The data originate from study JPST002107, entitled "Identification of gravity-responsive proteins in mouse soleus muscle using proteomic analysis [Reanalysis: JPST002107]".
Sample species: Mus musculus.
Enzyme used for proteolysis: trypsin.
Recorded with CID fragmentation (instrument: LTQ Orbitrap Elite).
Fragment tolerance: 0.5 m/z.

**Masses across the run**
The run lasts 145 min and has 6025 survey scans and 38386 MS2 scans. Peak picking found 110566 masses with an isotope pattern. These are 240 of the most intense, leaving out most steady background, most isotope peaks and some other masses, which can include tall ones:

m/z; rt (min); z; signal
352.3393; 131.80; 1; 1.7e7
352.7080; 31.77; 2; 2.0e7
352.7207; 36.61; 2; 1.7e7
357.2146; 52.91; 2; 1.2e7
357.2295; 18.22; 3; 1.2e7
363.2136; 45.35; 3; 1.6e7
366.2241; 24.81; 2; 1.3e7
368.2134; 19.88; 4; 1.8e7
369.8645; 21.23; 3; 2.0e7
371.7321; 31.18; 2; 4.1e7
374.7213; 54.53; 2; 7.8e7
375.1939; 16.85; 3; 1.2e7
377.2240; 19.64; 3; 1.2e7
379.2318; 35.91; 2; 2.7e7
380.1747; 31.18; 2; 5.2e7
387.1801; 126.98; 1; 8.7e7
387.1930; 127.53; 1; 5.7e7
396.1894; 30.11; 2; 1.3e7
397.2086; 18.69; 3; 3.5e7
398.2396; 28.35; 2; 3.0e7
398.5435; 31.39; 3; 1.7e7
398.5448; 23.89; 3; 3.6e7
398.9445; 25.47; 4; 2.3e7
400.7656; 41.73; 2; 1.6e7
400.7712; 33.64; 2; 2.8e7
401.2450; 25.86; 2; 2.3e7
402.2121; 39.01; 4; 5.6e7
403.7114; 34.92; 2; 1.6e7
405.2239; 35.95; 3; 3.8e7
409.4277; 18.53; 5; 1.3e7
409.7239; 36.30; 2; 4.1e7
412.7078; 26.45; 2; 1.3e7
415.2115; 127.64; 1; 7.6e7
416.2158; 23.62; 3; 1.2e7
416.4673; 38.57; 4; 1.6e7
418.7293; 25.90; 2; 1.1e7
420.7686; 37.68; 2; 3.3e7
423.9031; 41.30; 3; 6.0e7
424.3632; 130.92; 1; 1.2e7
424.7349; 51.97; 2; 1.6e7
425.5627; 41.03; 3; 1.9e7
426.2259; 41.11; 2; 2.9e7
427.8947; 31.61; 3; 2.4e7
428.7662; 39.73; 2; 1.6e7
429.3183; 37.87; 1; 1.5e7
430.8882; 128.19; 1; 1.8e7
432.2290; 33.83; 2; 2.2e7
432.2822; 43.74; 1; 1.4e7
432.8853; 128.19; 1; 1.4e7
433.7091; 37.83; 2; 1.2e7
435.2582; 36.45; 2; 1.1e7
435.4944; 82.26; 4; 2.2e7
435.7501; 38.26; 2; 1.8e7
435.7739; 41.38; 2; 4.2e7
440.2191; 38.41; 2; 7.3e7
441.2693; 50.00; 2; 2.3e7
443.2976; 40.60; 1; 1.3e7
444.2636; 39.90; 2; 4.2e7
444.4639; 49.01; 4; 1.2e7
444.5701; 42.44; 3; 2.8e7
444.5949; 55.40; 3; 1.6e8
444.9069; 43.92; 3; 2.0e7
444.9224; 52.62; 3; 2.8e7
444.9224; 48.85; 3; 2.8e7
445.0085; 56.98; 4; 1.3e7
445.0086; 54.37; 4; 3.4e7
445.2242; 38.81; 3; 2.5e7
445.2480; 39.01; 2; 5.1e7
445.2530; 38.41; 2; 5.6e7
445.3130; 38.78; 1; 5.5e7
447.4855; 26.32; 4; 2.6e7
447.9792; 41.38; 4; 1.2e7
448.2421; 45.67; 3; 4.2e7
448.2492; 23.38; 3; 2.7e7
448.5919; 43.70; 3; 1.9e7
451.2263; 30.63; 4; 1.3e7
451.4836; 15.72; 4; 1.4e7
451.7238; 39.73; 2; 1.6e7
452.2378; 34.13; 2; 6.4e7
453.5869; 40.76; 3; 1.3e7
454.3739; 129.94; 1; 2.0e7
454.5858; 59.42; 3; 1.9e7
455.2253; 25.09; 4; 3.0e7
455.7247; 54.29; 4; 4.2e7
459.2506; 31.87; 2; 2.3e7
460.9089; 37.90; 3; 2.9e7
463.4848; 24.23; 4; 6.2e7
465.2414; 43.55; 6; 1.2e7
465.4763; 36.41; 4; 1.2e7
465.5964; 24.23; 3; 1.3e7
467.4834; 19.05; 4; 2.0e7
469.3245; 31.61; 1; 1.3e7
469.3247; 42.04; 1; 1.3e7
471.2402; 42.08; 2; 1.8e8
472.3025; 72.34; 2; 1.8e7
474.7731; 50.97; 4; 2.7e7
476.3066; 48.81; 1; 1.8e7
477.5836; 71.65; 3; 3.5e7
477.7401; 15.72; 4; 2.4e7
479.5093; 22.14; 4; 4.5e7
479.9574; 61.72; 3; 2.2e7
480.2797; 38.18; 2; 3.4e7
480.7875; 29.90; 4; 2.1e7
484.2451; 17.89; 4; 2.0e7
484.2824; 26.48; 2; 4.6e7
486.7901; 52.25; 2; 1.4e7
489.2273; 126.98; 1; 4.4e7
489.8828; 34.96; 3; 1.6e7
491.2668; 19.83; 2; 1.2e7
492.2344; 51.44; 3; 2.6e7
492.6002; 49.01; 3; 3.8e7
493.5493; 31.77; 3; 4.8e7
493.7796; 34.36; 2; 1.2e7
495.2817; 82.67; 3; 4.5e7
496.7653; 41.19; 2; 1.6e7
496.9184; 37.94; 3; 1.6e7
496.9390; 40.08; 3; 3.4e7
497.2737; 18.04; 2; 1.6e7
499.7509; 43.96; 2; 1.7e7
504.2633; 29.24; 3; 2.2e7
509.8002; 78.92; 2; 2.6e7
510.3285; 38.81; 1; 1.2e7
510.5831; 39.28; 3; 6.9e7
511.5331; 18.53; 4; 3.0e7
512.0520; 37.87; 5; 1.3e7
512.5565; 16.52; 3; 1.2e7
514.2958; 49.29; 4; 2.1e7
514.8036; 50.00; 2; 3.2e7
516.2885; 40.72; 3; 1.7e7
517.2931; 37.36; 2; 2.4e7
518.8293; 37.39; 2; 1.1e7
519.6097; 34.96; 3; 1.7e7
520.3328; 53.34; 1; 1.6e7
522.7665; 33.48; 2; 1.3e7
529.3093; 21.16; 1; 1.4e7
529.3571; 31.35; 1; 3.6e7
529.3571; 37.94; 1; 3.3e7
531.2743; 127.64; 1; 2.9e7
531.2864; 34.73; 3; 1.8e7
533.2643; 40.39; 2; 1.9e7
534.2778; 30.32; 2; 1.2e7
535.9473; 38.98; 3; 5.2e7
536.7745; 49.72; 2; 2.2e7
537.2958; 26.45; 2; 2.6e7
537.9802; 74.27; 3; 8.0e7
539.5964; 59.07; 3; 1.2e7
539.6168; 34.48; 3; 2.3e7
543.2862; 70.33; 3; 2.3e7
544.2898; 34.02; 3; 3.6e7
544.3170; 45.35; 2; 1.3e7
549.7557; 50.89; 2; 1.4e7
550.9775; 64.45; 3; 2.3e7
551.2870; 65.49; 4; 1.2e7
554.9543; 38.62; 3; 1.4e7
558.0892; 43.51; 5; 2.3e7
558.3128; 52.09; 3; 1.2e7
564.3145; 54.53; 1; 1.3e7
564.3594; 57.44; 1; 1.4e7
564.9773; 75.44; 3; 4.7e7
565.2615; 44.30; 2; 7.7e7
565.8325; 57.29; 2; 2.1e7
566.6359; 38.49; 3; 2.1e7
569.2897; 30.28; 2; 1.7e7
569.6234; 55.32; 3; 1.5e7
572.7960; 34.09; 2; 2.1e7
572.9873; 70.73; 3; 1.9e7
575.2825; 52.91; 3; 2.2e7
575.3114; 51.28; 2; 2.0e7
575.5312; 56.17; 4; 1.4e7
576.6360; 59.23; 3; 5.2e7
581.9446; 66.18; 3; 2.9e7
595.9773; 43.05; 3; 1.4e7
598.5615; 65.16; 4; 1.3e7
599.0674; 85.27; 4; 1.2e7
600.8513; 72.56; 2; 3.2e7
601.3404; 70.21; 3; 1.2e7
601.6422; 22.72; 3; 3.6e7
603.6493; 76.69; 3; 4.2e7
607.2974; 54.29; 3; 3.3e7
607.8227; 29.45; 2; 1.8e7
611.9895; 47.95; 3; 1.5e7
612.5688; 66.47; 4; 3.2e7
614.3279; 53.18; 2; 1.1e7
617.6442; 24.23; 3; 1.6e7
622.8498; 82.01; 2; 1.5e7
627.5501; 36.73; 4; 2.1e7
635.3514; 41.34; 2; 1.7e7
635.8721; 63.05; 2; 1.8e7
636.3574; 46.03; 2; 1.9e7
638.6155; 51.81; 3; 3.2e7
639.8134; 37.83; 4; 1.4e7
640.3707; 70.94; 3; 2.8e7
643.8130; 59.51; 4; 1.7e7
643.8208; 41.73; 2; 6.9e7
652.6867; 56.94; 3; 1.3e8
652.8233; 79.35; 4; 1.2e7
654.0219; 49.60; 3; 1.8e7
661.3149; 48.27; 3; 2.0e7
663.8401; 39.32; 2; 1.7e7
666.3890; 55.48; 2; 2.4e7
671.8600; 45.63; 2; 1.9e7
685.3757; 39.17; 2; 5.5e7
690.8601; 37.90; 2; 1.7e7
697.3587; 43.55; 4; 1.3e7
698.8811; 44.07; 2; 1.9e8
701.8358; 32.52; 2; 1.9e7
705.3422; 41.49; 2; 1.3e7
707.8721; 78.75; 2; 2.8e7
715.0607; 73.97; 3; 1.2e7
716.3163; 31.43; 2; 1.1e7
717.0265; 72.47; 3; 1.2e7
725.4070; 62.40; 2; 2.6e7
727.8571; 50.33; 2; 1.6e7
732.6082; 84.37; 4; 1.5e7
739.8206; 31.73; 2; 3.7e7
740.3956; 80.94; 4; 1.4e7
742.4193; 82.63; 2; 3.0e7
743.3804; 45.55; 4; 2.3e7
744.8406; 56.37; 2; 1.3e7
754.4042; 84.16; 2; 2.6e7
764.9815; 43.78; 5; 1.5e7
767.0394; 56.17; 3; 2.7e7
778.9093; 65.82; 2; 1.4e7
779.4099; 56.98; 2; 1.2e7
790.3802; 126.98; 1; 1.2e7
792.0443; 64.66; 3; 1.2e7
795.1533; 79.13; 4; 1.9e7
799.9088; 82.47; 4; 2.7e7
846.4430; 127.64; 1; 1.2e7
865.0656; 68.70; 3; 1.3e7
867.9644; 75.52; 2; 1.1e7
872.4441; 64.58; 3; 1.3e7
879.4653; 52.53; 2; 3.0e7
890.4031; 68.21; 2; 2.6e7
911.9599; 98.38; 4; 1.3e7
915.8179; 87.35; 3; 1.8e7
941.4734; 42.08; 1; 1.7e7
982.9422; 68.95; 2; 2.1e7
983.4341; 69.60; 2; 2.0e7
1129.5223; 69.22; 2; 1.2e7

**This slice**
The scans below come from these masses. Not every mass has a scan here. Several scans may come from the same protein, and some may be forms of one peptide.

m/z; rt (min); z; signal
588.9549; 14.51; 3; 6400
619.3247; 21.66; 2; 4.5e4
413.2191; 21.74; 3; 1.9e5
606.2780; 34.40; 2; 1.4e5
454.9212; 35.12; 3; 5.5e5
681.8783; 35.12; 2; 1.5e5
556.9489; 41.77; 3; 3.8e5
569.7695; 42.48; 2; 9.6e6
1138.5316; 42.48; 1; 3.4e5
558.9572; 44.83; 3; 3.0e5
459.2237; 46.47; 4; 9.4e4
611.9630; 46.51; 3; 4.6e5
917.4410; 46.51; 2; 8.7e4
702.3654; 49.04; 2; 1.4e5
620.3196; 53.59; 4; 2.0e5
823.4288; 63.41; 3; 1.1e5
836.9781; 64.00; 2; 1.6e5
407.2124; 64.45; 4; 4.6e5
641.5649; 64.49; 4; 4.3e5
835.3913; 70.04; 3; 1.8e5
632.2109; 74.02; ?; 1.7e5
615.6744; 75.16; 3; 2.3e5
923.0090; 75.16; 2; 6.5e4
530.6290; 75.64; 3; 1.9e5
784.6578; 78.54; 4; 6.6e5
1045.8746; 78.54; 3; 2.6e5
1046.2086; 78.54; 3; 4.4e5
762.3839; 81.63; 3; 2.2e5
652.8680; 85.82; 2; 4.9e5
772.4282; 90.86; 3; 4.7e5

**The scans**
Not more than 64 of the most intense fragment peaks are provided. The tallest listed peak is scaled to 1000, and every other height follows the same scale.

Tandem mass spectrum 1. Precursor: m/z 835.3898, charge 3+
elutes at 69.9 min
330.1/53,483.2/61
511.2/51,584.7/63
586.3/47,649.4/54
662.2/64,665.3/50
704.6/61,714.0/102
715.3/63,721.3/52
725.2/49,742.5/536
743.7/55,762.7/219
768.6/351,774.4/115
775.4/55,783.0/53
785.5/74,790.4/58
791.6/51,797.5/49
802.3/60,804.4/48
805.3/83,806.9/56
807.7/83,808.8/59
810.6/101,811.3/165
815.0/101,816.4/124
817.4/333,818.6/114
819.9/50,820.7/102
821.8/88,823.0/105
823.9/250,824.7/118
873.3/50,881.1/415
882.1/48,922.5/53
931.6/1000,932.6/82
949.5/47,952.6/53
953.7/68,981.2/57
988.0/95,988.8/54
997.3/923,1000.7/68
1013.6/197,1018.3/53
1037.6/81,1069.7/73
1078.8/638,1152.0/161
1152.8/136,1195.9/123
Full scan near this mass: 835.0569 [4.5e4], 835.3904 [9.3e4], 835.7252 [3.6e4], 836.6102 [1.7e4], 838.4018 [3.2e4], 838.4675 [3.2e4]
Identified fragments: y8 at 774.4 | y13++ at 649.4 | y14++ +E at 714.0 | y15++ +G at 742.5 | y16++ +Y at 823.9 | y17++ +N at 881.1 | y18++ +T at 931.6 | y19++ +M at 997.3 | y20++ +Y at 1078.8 | y21++ +F at 1152.0 | y21+++ at 768.6 | y22++ +S at 1195.9 | b4 at 511.2 | y16-H2O++ at 815.0 | y19-H2O++ at 988.0 | y8 iso1 at 775.4
Suggested sequence: ISFYMTNYGEEGTHVGSAAALER selected as M+1
Assignment confidence: likely
Runners-up: ISFYMTN(deam)YGEEGTHVGSAAALER (unlikely)
Protein: 2-oxoisovalerate dehydrogenase subunit alpha, mitochondrial (Bckdha, P50136)

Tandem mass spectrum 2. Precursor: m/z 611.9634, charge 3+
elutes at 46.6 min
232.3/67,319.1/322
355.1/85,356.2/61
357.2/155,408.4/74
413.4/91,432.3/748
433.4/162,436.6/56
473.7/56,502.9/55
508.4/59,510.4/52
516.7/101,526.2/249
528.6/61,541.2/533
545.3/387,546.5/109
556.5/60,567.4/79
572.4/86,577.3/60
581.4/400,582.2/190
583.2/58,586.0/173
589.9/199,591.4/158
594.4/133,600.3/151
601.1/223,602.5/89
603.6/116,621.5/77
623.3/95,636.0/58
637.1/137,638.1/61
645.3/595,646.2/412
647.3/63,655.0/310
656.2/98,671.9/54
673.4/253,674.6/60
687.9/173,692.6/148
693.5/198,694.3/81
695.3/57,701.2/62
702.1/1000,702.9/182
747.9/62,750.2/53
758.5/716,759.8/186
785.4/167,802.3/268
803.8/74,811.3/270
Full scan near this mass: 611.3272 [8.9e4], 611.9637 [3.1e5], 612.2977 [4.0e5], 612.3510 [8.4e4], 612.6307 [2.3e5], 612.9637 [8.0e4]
Identified fragments: y2 +GR at 232.3 | y3 +S at 319.1 | y4 +L at 432.3 | y5 +L at 545.3 | y6 +Q at 673.4 | y9++ +GC(cam)E at 510.4 | y11++ +C(cam)E at 655.0 | b7++ at 436.6 | b8++ +C(cam) at 516.7 | b9++ +E at 581.4 | b10++ +Q at 645.3 | b11++ +L at 702.1 | b12++ +L at 758.5 | b9-H2O++ at 572.4 | y7 or b13++ at 802.3 | y4 iso1 at 433.4 | y5 iso1 at 546.5
Suggested sequence: KHFIC(cam)EGC(cam)EQLLSGR
Assignment confidence: confident
Protein: LIM and cysteine-rich domains protein 1 (Lmcd1, Q8VEE1)

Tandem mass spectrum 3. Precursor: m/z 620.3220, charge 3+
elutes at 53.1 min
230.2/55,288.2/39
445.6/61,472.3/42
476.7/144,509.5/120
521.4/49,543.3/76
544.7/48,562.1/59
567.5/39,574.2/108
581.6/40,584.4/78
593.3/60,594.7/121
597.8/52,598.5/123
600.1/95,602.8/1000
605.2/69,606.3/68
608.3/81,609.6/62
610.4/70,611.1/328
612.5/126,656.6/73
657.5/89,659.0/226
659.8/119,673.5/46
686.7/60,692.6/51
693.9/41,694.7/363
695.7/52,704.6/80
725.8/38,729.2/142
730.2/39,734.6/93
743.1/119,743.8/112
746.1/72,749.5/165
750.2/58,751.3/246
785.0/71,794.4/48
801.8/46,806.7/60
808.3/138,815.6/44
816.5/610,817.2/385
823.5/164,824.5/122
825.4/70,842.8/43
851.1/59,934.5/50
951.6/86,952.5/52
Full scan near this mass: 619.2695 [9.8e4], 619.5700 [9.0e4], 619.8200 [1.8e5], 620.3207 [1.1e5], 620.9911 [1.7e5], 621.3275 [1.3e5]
Identified fragments: y9++ at 509.5 | y10++ +E at 574.2 | y12++ +LG at 659.0 | y13++ +A at 694.7 | y14++ +L at 751.3 | y15++ +E at 815.6 | y16++ +A at 851.1 | b3 +ASA at 230.2 | b5 +EL at 472.3 | b7 +AL at 656.6
Suggested sequence: ASAELALGENN(deam)EVLKSGR
Assignment confidence: possible
Runners-up: ASAELALGEN(deam)NEVLKSGR (possible)
Protein: Aspartate aminotransferase, mitochondrial (Got2, P05202)

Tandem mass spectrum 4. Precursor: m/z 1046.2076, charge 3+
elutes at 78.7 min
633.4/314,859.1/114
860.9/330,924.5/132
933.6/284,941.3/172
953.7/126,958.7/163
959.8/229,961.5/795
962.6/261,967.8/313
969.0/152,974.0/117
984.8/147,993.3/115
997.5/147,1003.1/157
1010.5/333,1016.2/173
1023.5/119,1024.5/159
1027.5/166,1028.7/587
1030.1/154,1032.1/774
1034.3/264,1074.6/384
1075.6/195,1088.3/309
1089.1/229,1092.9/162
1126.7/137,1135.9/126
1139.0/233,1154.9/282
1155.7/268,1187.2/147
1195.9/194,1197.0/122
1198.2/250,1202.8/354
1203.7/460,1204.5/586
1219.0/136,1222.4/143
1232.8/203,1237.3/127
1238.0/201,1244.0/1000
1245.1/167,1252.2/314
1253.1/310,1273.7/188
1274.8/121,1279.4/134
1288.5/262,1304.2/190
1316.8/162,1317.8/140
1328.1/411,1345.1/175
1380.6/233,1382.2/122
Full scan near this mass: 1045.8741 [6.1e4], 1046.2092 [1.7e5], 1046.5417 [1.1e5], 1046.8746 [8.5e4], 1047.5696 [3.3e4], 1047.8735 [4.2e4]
Identified fragments: y6 at 633.4 | y9 +TNI at 961.5 | y10 +I at 1074.6 | y11 +Q at 1202.8 | y25++ at 1316.8 | b11 at 1273.7 | b18++ at 967.8 | b20++ +QI at 1088.3 | b22++ +TN at 1195.9 | b23++ +I at 1252.2 | b18-H2O++ at 958.7 | y9 iso1 at 962.6 | y10 iso1 at 1075.6 | b11 iso1 at 1274.8
Suggested sequence: LDKFAAEHTIFASNTSSLQITNIANATTR selected as M+1
Assignment confidence: possible
Runners-up: LDKFAAEHTIFASN(deam)TSSLQITNIANATTR (unlikely); LDKFAAEHTIFASNTSSLQ(deam)ITNIANATTR (unlikely)
Protein: Hydroxyacyl-coenzyme A dehydrogenase, mitochondrial (Hadh, Q61425), if the peptide is right

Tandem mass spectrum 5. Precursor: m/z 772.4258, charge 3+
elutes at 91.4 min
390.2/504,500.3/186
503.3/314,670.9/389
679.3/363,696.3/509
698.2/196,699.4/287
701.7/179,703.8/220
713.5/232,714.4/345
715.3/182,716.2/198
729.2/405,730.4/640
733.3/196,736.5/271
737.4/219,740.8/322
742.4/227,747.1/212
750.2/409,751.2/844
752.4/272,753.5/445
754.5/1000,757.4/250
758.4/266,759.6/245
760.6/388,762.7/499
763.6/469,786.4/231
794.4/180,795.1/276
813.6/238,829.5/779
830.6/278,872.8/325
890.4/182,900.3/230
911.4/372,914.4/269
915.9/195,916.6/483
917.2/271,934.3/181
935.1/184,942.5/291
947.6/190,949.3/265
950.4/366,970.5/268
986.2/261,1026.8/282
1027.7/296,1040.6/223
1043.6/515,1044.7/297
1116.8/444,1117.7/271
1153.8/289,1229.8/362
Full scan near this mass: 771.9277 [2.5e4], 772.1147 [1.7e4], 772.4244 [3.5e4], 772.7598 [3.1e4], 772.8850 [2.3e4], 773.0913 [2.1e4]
Identified fragments: y3 +DKK at 390.2 | y6 +PLV at 699.4 | y7 +S at 786.4 | y9 +LQ at 1027.7 | y13++ at 713.5 | y18++ at 970.5 | b8 at 890.4 | b13++ at 701.7 | b7-H2O at 757.4 | b7-NH3 at 758.4 | y8 or b17++ at 914.4
Suggested sequence: M(ox)TKDGLLDVVEALQSPLVDKK
Assignment confidence: probable
Protein: Acyl-coenzyme A thioesterase 2, mitochondrial (Acot2, Q9QYR9)

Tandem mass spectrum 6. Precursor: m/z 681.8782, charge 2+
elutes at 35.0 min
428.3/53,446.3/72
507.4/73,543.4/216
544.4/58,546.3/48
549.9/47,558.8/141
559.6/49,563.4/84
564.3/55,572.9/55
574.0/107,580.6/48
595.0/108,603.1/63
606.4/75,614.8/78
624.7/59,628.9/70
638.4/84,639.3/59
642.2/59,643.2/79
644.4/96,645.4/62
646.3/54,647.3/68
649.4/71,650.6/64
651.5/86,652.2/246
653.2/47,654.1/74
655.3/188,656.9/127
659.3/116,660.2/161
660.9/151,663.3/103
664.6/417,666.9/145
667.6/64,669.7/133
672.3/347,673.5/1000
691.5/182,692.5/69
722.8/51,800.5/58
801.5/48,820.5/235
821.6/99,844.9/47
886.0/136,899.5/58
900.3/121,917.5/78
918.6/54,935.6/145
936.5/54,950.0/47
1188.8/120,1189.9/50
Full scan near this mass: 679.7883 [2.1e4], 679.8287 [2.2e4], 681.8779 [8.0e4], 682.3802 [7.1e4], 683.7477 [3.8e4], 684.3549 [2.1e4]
Identified fragments: y5 at 563.4 | y6 +K at 691.5 | y7 +E at 820.5 | y8 +D at 935.6 | y11++ +ALR at 638.4 | b4 at 428.3 | b5 +D at 543.4 | b7 +EK at 800.5 | b11 at 1188.8 | b11++ at 595.0 | y8-H2O at 917.5 | a6 at 644.4 | b5 iso1 at 544.4 | y6 iso1 at 692.5 | y7 iso1 at 821.6 | y8 iso1 at 936.5 | b11 iso1 at 1189.9
Suggested sequence: SALRDEKGALFR
Assignment confidence: confident
Protein: Acyl-coenzyme A thioesterase 2, mitochondrial (Acot2, Q9QYR9)

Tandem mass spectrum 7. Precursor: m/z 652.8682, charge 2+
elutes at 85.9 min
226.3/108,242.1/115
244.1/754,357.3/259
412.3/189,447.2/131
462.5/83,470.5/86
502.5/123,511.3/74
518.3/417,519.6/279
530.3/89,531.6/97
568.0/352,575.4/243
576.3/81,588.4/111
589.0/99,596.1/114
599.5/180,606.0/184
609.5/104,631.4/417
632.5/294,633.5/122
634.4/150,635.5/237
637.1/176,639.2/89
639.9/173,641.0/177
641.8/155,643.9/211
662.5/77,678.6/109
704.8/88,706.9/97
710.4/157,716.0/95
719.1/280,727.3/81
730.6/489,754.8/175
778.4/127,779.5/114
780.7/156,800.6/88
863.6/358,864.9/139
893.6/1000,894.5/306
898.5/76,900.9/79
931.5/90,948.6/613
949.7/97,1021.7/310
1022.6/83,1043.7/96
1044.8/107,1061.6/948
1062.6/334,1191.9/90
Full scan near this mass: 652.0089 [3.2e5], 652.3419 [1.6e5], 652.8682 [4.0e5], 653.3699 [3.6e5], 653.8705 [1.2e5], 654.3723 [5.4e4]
Identified fragments: y2 +PK at 244.1 | y3 +I at 357.3 | y4 +L at 470.5 | y5 +E at 599.5 | y6 +M at 730.6 | y7 +Y at 893.6 | y8 +Q at 1021.7 | y8++ at 511.3 | y9++ +L at 568.0 | b4 at 412.3 | b5 +Y at 575.4 | b8 +MEL at 948.6 | b9 +I at 1061.6 | y2-H2O at 226.3 | b8-NH3 at 931.5 | b9-H2O at 1043.7 | prec-H2O++ at 643.9 | b5 iso1 at 576.3 | y7 iso1 at 894.5 | b8 iso1 at 949.7 | y8 iso1 at 1022.6 | b9 iso1 at 1062.6
Suggested sequence: LGLQYMELIPK
Assignment confidence: confident
Protein: LIM and cysteine-rich domains protein 1 (Lmcd1, Q8VEE1)

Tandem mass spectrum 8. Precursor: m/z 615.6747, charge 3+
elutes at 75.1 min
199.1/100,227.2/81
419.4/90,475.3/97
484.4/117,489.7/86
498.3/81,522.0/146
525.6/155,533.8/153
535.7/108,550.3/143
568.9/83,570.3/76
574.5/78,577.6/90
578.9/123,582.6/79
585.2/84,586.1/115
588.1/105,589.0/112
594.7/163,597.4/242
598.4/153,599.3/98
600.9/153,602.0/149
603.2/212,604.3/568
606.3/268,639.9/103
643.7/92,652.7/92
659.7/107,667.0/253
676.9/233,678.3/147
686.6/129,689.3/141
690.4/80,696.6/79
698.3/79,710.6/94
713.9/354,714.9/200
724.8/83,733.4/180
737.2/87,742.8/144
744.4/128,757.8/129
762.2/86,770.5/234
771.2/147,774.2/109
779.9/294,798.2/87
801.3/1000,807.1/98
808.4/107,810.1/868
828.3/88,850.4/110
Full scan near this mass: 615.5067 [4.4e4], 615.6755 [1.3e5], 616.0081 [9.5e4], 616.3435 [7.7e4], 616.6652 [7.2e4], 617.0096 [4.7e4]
Identified fragments: y3 +LMR at 419.4 | y4 +M at 550.3 | y5 +Q at 678.3 | y7 +AT at 850.4 | y12++ at 696.6 | y14++ +LN at 810.1 | b2 +II at 227.2 | b5 +LNK at 582.6 | b9++ at 498.3 | b10++ +A at 533.8 | b13++ +TQM at 713.9 | b14++ +L at 770.5
Suggested sequence: IILNKADNLATQMLMR
Assignment confidence: confident
Protein: Sarcalumenin (Srl, Q7TQ48)

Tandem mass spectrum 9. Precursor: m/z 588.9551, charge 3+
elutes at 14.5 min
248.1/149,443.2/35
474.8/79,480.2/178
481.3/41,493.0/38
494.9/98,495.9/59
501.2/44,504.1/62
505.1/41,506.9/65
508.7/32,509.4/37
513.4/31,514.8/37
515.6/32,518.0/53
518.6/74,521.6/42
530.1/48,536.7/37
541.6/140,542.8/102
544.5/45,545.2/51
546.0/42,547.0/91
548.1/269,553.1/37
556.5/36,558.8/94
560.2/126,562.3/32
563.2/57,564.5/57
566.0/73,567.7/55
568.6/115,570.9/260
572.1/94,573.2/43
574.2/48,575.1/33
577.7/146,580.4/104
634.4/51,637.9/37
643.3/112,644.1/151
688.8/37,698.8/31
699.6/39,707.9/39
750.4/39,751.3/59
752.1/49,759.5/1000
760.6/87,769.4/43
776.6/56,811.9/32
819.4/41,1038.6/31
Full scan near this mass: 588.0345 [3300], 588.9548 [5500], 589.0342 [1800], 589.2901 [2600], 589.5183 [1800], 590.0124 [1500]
Identified fragments: y2 +TK at 248.1 | y11++ at 643.3 | y12++ +E at 707.9 | y13++ +H at 776.6 | y14++ +A at 811.9 | y14+++ at 541.6 | b5 at 480.2 | b10++ at 509.4 | b12++ +QE at 637.9 | b14++ +KD at 759.5 | b5 iso1 at 481.3
Suggested sequence: AAAHEPPTQNQEKDTK
Assignment confidence: confident
Protein: Threonine--tRNA ligase 2, cytoplasmic (Tars3, Q8BLY2)

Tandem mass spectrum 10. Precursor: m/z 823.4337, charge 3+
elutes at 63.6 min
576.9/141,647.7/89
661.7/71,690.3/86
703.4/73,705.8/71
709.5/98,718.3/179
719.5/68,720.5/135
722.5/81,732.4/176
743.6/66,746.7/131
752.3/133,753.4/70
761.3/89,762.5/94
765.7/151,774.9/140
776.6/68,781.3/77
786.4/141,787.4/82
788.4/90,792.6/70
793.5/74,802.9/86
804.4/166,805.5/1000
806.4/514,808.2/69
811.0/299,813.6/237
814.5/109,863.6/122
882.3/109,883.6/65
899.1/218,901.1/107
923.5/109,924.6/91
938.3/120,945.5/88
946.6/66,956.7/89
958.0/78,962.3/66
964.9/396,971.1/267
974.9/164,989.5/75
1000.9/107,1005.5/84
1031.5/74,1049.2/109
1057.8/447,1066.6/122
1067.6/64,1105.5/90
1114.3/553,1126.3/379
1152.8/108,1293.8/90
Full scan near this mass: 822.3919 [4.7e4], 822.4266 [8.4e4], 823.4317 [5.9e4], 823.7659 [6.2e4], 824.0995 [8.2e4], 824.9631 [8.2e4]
Identified fragments: y9 at 956.7 | y11++ +PV at 576.9 | y14++ +QQD at 762.5 | y16++ +AM at 863.6 | y17++ +A at 899.1 | y18++ +M at 964.9 | y19++ +W at 1057.8 | y20++ +L at 1114.3 | b6 at 743.6 | b8 +AM at 945.5 | b14++ at 792.6 | b20++ at 1126.3 | y7-NH3 at 781.3 | y11 or b21-H2O++ at 1152.8 | b8 iso1 at 946.6
Suggested sequence: LKLWMAAMQQDPVASSHKIDAK
Assignment confidence: confident
Protein: Glutathione S-transferase omega-1 (Gsto1, O09131)

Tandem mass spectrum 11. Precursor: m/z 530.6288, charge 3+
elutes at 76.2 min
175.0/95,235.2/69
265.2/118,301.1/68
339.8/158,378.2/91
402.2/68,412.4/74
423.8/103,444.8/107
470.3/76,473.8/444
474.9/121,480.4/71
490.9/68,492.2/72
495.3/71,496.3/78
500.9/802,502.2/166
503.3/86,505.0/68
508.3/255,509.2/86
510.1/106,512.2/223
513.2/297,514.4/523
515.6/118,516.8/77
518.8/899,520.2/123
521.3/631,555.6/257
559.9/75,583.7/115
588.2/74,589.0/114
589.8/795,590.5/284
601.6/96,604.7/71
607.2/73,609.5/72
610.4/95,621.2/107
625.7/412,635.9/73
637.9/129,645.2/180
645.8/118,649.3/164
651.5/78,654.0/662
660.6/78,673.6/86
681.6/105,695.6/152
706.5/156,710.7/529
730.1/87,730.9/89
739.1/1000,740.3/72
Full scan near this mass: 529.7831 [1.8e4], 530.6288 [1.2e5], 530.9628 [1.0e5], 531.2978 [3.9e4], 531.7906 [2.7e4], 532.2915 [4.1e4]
Against scan 7, the neutral mass is about 285.14 Da heavier. Shared peaks include that scan's b4. Shifted by that mass, divided by the ion's charge: scan 7's y8++ to 654.0 (y10++ here), y9++ to 710.7 (y11++ here).
Identified fragments: y1 +R at 175.0 | y4++ +PKE at 265.2 | y6++ +LI at 378.2 | y8++ +ME at 508.3 | y9++ +Y at 589.8 | y10++ +Q at 654.0 | y11++ +L at 710.7 | y12++ +G at 739.1 | b4 at 412.4 | b6 +YM at 706.5
Suggested sequence: LGLQYMELIPKER
Assignment confidence: confident
Protein: LIM and cysteine-rich domains protein 1 (Lmcd1, Q8VEE1)

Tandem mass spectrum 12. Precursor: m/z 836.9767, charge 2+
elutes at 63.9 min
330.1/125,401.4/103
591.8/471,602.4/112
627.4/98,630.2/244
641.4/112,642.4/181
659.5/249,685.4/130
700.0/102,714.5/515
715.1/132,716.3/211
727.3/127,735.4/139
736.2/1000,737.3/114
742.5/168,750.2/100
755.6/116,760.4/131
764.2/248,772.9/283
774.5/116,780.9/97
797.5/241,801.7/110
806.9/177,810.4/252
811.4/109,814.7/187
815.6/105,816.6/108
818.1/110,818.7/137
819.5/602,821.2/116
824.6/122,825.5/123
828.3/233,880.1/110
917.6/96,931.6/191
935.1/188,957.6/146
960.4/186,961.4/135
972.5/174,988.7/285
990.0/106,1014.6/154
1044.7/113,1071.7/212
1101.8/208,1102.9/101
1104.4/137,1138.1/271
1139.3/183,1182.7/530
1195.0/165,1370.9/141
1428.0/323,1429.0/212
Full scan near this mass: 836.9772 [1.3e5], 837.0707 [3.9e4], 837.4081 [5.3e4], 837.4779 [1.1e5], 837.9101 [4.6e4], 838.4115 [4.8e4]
Identified fragments: none
Suggested sequence: no confident match

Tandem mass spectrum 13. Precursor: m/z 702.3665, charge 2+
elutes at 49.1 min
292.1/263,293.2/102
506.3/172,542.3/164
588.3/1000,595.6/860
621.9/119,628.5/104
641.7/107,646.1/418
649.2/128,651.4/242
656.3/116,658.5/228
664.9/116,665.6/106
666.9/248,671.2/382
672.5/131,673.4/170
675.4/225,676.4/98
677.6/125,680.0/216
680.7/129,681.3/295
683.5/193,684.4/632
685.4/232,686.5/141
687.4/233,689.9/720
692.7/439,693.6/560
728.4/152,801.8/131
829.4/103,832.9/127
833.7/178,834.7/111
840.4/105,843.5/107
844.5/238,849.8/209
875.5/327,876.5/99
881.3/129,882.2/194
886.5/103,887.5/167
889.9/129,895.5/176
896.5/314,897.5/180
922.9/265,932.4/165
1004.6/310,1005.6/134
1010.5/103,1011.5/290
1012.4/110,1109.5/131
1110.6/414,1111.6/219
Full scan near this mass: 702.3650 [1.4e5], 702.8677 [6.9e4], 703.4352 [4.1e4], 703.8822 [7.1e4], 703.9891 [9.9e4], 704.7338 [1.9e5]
Identified fragments: y4 at 542.3 | y6 +SV at 728.4 | y7 +F at 875.5 | y8 +E at 1004.6 | y9++ +K(cam) at 595.6 | y10++ +T at 646.1 | b7-H2O at 844.5 | prec-H2O++ at 693.6 | y7 iso1 at 876.5 | y8 iso1 at 1005.6
Suggested sequence: LTK(cam)EFSVYMTK
Assignment confidence: likely
Protein: Aspartate aminotransferase, mitochondrial (Got2, P05202), if the peptide is right

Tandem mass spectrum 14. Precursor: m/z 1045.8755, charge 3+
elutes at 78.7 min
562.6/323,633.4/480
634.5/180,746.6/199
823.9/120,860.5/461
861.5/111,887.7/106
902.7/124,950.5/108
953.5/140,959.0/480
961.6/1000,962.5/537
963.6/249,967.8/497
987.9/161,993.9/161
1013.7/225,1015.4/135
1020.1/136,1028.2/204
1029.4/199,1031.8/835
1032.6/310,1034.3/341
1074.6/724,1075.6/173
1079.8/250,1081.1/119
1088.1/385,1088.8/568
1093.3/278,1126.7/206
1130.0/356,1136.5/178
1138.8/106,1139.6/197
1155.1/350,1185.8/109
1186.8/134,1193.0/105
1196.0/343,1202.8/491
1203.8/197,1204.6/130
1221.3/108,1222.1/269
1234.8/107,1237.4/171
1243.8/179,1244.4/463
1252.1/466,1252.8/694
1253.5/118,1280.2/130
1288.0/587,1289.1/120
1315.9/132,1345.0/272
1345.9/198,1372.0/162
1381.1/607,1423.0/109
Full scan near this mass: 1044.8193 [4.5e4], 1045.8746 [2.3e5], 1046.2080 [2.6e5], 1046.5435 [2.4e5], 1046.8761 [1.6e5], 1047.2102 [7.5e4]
Identified fragments: y5 at 562.6 | y6 +A at 633.4 | y7 +I at 746.6 | y8 +N at 860.5 | y9 +T at 961.6 | y10 +I at 1074.6 | y11 +Q at 1202.8 | y12 +L at 1315.9 | b9 at 1013.7 | b10 +I at 1126.7 | b15++ at 823.9 | b18++ +SSL at 967.8 | b19++ +Q at 1031.8 | b20++ +I at 1088.1 | b21++ +T at 1138.8 | b22++ +N at 1196.0 | b23++ +I at 1252.1 | b24++ +A at 1288.0 | b25++ +N at 1345.0 | y11-NH3 at 1185.8 | b22-H2O++ at 1186.8 | y6 iso1 at 634.5 | y8 iso1 at 861.5 | y9 iso1 at 962.5 | y10 iso1 at 1075.6 | y11 iso1 at 1203.8
Suggested sequence: LDKFAAEHTIFASNTSSLQITNIANATTR
Assignment confidence: probable
Protein: Hydroxyacyl-coenzyme A dehydrogenase, mitochondrial (Hadh, Q61425)

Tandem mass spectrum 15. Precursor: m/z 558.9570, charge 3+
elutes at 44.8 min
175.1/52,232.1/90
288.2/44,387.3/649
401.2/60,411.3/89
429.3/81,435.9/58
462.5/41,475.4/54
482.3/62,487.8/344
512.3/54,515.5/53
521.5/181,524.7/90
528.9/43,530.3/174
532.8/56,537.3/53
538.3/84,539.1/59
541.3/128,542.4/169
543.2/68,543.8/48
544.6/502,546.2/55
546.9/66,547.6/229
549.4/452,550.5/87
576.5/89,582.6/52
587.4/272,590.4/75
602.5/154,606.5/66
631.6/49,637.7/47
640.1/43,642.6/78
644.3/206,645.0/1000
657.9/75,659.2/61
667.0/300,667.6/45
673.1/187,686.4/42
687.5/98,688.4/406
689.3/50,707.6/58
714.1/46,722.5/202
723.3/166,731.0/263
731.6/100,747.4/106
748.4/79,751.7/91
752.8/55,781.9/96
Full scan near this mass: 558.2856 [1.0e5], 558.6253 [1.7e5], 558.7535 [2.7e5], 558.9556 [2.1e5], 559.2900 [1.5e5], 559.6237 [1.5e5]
Identified fragments: y1 +R at 175.1 | y2 +G at 232.1 | y4 +KD at 475.4 | y5 +T at 576.5 | y7++ +YM at 435.9 | y9++ +SV at 528.9 | y10++ +F at 602.5 | y11++ +E at 667.0 | y12++ +K at 731.0 | y12+++ at 487.8 | y13+++ +T at 521.5 | b12++ at 722.5 | b6-H2O at 688.4 | b9-H2O++ at 541.3
Suggested sequence: LTKEFSVYMTKDGR
Assignment confidence: confident
Protein: Aspartate aminotransferase, mitochondrial (Got2, P05202)

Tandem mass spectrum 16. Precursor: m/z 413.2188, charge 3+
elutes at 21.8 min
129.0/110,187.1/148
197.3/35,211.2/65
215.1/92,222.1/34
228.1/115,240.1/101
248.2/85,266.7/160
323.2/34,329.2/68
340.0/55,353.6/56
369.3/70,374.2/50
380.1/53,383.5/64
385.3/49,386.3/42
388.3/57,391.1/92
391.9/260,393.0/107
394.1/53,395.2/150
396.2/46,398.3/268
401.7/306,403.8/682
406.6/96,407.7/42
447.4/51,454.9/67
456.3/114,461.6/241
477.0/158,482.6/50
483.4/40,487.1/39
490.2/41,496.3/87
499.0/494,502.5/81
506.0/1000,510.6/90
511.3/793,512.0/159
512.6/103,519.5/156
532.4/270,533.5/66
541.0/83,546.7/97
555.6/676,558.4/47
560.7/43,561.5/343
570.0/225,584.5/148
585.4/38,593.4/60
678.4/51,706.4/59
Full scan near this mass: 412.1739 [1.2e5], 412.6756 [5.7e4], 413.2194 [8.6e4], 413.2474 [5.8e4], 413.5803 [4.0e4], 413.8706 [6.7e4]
Identified fragments: y5 at 532.4 | y5++ at 266.7 | b3 +HFL at 398.3 | b4++ +G at 228.1 | b6 +NH at 706.4 | b10++ at 546.7 | y5 iso1 at 533.5
Suggested sequence: HFLGNHSGIQK
Assignment confidence: probable
Protein: Uncharacterized protein (Gm10505, Q3UUN7)

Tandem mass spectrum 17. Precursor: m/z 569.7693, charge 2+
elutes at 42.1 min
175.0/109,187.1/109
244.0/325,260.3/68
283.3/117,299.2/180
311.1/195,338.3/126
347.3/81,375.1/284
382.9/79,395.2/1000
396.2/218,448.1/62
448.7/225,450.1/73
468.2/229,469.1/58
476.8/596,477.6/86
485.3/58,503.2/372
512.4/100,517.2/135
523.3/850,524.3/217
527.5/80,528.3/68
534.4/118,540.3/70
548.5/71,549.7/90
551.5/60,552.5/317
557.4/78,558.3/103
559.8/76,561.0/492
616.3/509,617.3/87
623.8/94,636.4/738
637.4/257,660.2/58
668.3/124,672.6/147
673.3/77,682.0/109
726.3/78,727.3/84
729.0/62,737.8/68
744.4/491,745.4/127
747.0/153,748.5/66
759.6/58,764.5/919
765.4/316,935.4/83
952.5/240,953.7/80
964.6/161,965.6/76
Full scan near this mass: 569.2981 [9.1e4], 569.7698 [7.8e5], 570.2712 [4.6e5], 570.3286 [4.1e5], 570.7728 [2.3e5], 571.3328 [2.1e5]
Identified fragments: y1 +R at 175.0 | y2 +Y at 338.3 | y3 +G at 395.2 | y4 +Q at 523.3 | y5 +L at 636.4 | y6 +Q at 764.5 | y6++ at 382.9 | y8 +GM at 952.5 | y8++ at 476.8 | y9++ +A at 512.4 | b2 +DA at 187.1 | b3 +G at 244.0 | b4 +M at 375.1 | b5 +Q at 503.2 | b6 +L at 616.3 | b7 +Q at 744.4 | b9 +GY at 964.6 | b5-H2O at 485.3 | b7-H2O at 726.3 | b7-NH3 at 727.3 | prec-H2O++ at 561.0 | y3 iso1 at 396.2 | y4 iso1 at 524.3 | b6 iso1 at 617.3 | y5 iso1 at 637.4 | b7 iso1 at 745.4 | y6 iso1 at 765.4 | b9 iso1 at 965.6
Suggested sequence: DAGMQLQGYR
Assignment confidence: confident
Protein: Aspartate aminotransferase, mitochondrial (Got2, P05202)

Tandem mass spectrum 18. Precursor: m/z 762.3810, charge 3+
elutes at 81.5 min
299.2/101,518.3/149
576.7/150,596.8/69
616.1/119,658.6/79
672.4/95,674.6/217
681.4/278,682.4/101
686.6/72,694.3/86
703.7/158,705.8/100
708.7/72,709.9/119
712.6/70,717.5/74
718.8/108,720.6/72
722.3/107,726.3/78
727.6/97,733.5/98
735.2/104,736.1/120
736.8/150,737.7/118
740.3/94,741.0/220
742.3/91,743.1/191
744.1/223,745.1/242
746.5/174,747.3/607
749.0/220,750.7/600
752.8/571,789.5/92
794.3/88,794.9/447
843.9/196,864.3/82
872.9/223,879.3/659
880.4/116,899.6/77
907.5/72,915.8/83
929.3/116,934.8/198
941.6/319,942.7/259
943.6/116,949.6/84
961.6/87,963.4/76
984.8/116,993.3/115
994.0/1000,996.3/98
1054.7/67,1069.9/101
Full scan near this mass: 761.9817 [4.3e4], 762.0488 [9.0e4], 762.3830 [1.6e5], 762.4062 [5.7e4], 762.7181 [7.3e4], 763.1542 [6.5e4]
Identified fragments: y4 at 518.3 | y5 +Y at 681.4 | y7 +FI at 941.6 | y8 +L at 1054.7 | y11++ +EEM at 722.3 | y14++ +PTD at 879.3 | b6 at 727.6 | b12++ at 746.5 | y5 iso1 at 682.4
Suggested sequence: LK(cm)TQPTDEEMLFIYSHFK
Assignment confidence: likely
Protein: Acyl-CoA-binding protein (Dbi, P31786), if the peptide is right

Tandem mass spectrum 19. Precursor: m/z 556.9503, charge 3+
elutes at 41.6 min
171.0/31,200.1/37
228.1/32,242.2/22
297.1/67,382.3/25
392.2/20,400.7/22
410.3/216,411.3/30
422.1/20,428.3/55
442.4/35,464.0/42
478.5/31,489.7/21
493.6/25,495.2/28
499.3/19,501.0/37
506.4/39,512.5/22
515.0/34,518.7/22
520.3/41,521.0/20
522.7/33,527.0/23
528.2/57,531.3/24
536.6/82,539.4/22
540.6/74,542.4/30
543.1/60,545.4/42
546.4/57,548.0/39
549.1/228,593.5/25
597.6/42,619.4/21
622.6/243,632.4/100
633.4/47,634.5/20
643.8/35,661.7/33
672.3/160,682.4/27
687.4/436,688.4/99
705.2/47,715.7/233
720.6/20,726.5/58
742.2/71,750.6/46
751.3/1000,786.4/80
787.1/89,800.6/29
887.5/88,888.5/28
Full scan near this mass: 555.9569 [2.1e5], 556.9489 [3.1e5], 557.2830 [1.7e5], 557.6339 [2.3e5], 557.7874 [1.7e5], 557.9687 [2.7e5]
Identified fragments: y5 at 543.1 | y6 +E at 672.3 | y7++ +Q at 400.7 | b5 at 705.2 | b5-H2O at 687.4 | b5-H2O iso1 at 688.4
Suggested sequence: FRQLC(cam)YQETLGPR selected as M+1
Assignment confidence: unlikely
Runners-up: WRGYK(cam)ESTDATGLK (unlikely); WRGYKESTD(cam)ATGLK (unlikely); WRGYKESTDATGLK(cam) (unlikely)

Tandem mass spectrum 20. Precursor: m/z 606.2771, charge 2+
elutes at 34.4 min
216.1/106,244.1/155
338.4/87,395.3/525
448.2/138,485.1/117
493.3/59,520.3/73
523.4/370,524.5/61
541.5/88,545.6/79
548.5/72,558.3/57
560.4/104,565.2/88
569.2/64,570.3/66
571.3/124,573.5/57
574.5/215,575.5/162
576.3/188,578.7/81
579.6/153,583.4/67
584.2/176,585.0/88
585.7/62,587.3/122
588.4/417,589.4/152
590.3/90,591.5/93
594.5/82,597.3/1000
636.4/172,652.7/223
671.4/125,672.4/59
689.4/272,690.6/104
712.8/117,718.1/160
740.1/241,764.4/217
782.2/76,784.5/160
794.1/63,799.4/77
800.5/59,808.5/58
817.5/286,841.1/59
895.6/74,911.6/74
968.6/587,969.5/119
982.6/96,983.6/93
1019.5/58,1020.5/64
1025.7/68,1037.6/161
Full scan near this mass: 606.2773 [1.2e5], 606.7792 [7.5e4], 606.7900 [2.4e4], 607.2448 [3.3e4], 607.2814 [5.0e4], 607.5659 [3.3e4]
Against scan 17, the neutral mass is about 73.02 Da heavier. Shared peaks include scan 17's y2, y3, y4, y5 and y6. Shifted by that mass: scan 17's b4 to 448.2, b5 to 576.3, b6 to 689.4, b7 to 817.5, b9 to 1037.6.
Identified fragments: y2 +YR at 338.4 | y3 +G at 395.3 | y4 +Q at 523.4 | y5 +L at 636.4 | y6 +Q at 764.4 | y7 +M(ox) at 911.6 | y8 +G at 968.6 | y8++ at 485.1 | y9++ +A at 520.3 | b2 +(cam)-DA at 244.1 | b4 +GM(ox) at 448.2 | b5 +Q at 576.3 | b6 +L at 689.4 | b7 +Q at 817.5 | b9 +GY at 1037.6 | b5-H2O at 558.3 | b6-H2O at 671.4 | b7-H2O at 799.4 | b9-H2O at 1019.5 | b9-NH3 at 1020.5 | prec-H2O++ at 597.3 | y4 iso1 at 524.5 | y8 iso1 at 969.5
Suggested sequence: (cam)-DAGM(ox)QLQGYR
Assignment confidence: likely
Runners-up: D(cam)AGM(ox)QLQGYR (unlikely)
Protein: Aspartate aminotransferase, mitochondrial (Got2, P05202), if the peptide is right

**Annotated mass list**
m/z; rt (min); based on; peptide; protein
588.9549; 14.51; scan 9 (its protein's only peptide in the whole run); AAAHEPPTQNQEKDTK; Tars3 (rests on one peptide)
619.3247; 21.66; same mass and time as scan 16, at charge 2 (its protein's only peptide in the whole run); HFLGNHSGIQK; Uncharacterized protein (Q3UUN7) (rests on one peptide)
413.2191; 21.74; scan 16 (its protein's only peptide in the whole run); HFLGNHSGIQK; Uncharacterized protein (Q3UUN7) (rests on one peptide)
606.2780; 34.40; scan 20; (cam)-DAGM(ox)QLQGYR (uncertain); Got2, if the peptide is right
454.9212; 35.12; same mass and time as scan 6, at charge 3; SALRDEKGALFR; Acot2
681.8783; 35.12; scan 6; SALRDEKGALFR; Acot2
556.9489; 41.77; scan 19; FRQLC(cam)YQETLGPR selected as M+1 (only a guess); -
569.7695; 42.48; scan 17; DAGMQLQGYR; Got2
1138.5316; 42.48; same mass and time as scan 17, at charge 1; DAGMQLQGYR; Got2
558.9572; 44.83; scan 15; LTKEFSVYMTKDGR; Got2
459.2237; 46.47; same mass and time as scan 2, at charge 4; KHFIC(cam)EGC(cam)EQLLSGR; Lmcd1
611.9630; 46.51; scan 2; KHFIC(cam)EGC(cam)EQLLSGR; Lmcd1
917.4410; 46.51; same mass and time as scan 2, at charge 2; KHFIC(cam)EGC(cam)EQLLSGR; Lmcd1
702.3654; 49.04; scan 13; LTK(cam)EFSVYMTK (uncertain); Got2, if the peptide is right
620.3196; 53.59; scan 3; ASAELALGENN(deam)EVLKSGR (site uncertain); Got2
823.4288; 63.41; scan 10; LKLWMAAMQQDPVASSHKIDAK; Gsto1
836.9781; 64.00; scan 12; not assigned; -
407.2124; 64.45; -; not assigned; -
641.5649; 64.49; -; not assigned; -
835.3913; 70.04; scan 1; ISFYMTNYGEEGTHVGSAAALER selected as M+1 (uncertain); Bckdha
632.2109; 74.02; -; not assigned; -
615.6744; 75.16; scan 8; IILNKADNLATQMLMR; Srl
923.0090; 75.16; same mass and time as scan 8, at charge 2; IILNKADNLATQMLMR; Srl
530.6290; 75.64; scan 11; LGLQYMELIPKER; Lmcd1
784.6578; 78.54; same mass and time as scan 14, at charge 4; LDKFAAEHTIFASNTSSLQITNIANATTR; Hadh
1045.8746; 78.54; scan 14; LDKFAAEHTIFASNTSSLQITNIANATTR; Hadh
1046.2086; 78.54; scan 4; LDKFAAEHTIFASNTSSLQITNIANATTR selected as M+1 (only a guess); Hadh, if the peptide is right
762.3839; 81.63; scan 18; LK(cm)TQPTDEEMLFIYSHFK (uncertain); Dbi, if the peptide is right
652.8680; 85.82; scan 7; LGLQYMELIPK; Lmcd1
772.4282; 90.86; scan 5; M(ox)TKDGLLDVVEALQSPLVDKK; Acot2

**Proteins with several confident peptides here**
- Scans 2, 7 and 11: 3 peptides of LIM and cysteine-rich domains protein 1 (Lmcd1, Q8VEE1). These scans cover residues 129-141 and 331-345 of its 365 residues.
- Scans 3, 15 and 17: 3 peptides of Aspartate aminotransferase, mitochondrial (Got2, P05202). These scans cover residues 108-125, 171-180 and 394-407 of its 430 residues. Scans 13 and 20 may belong here too.
- Scans 5 and 6: 2 peptides of Acyl-coenzyme A thioesterase 2, mitochondrial (Acot2, Q9QYR9). These scans cover residues 77-88 and 325-345 of its 453 residues.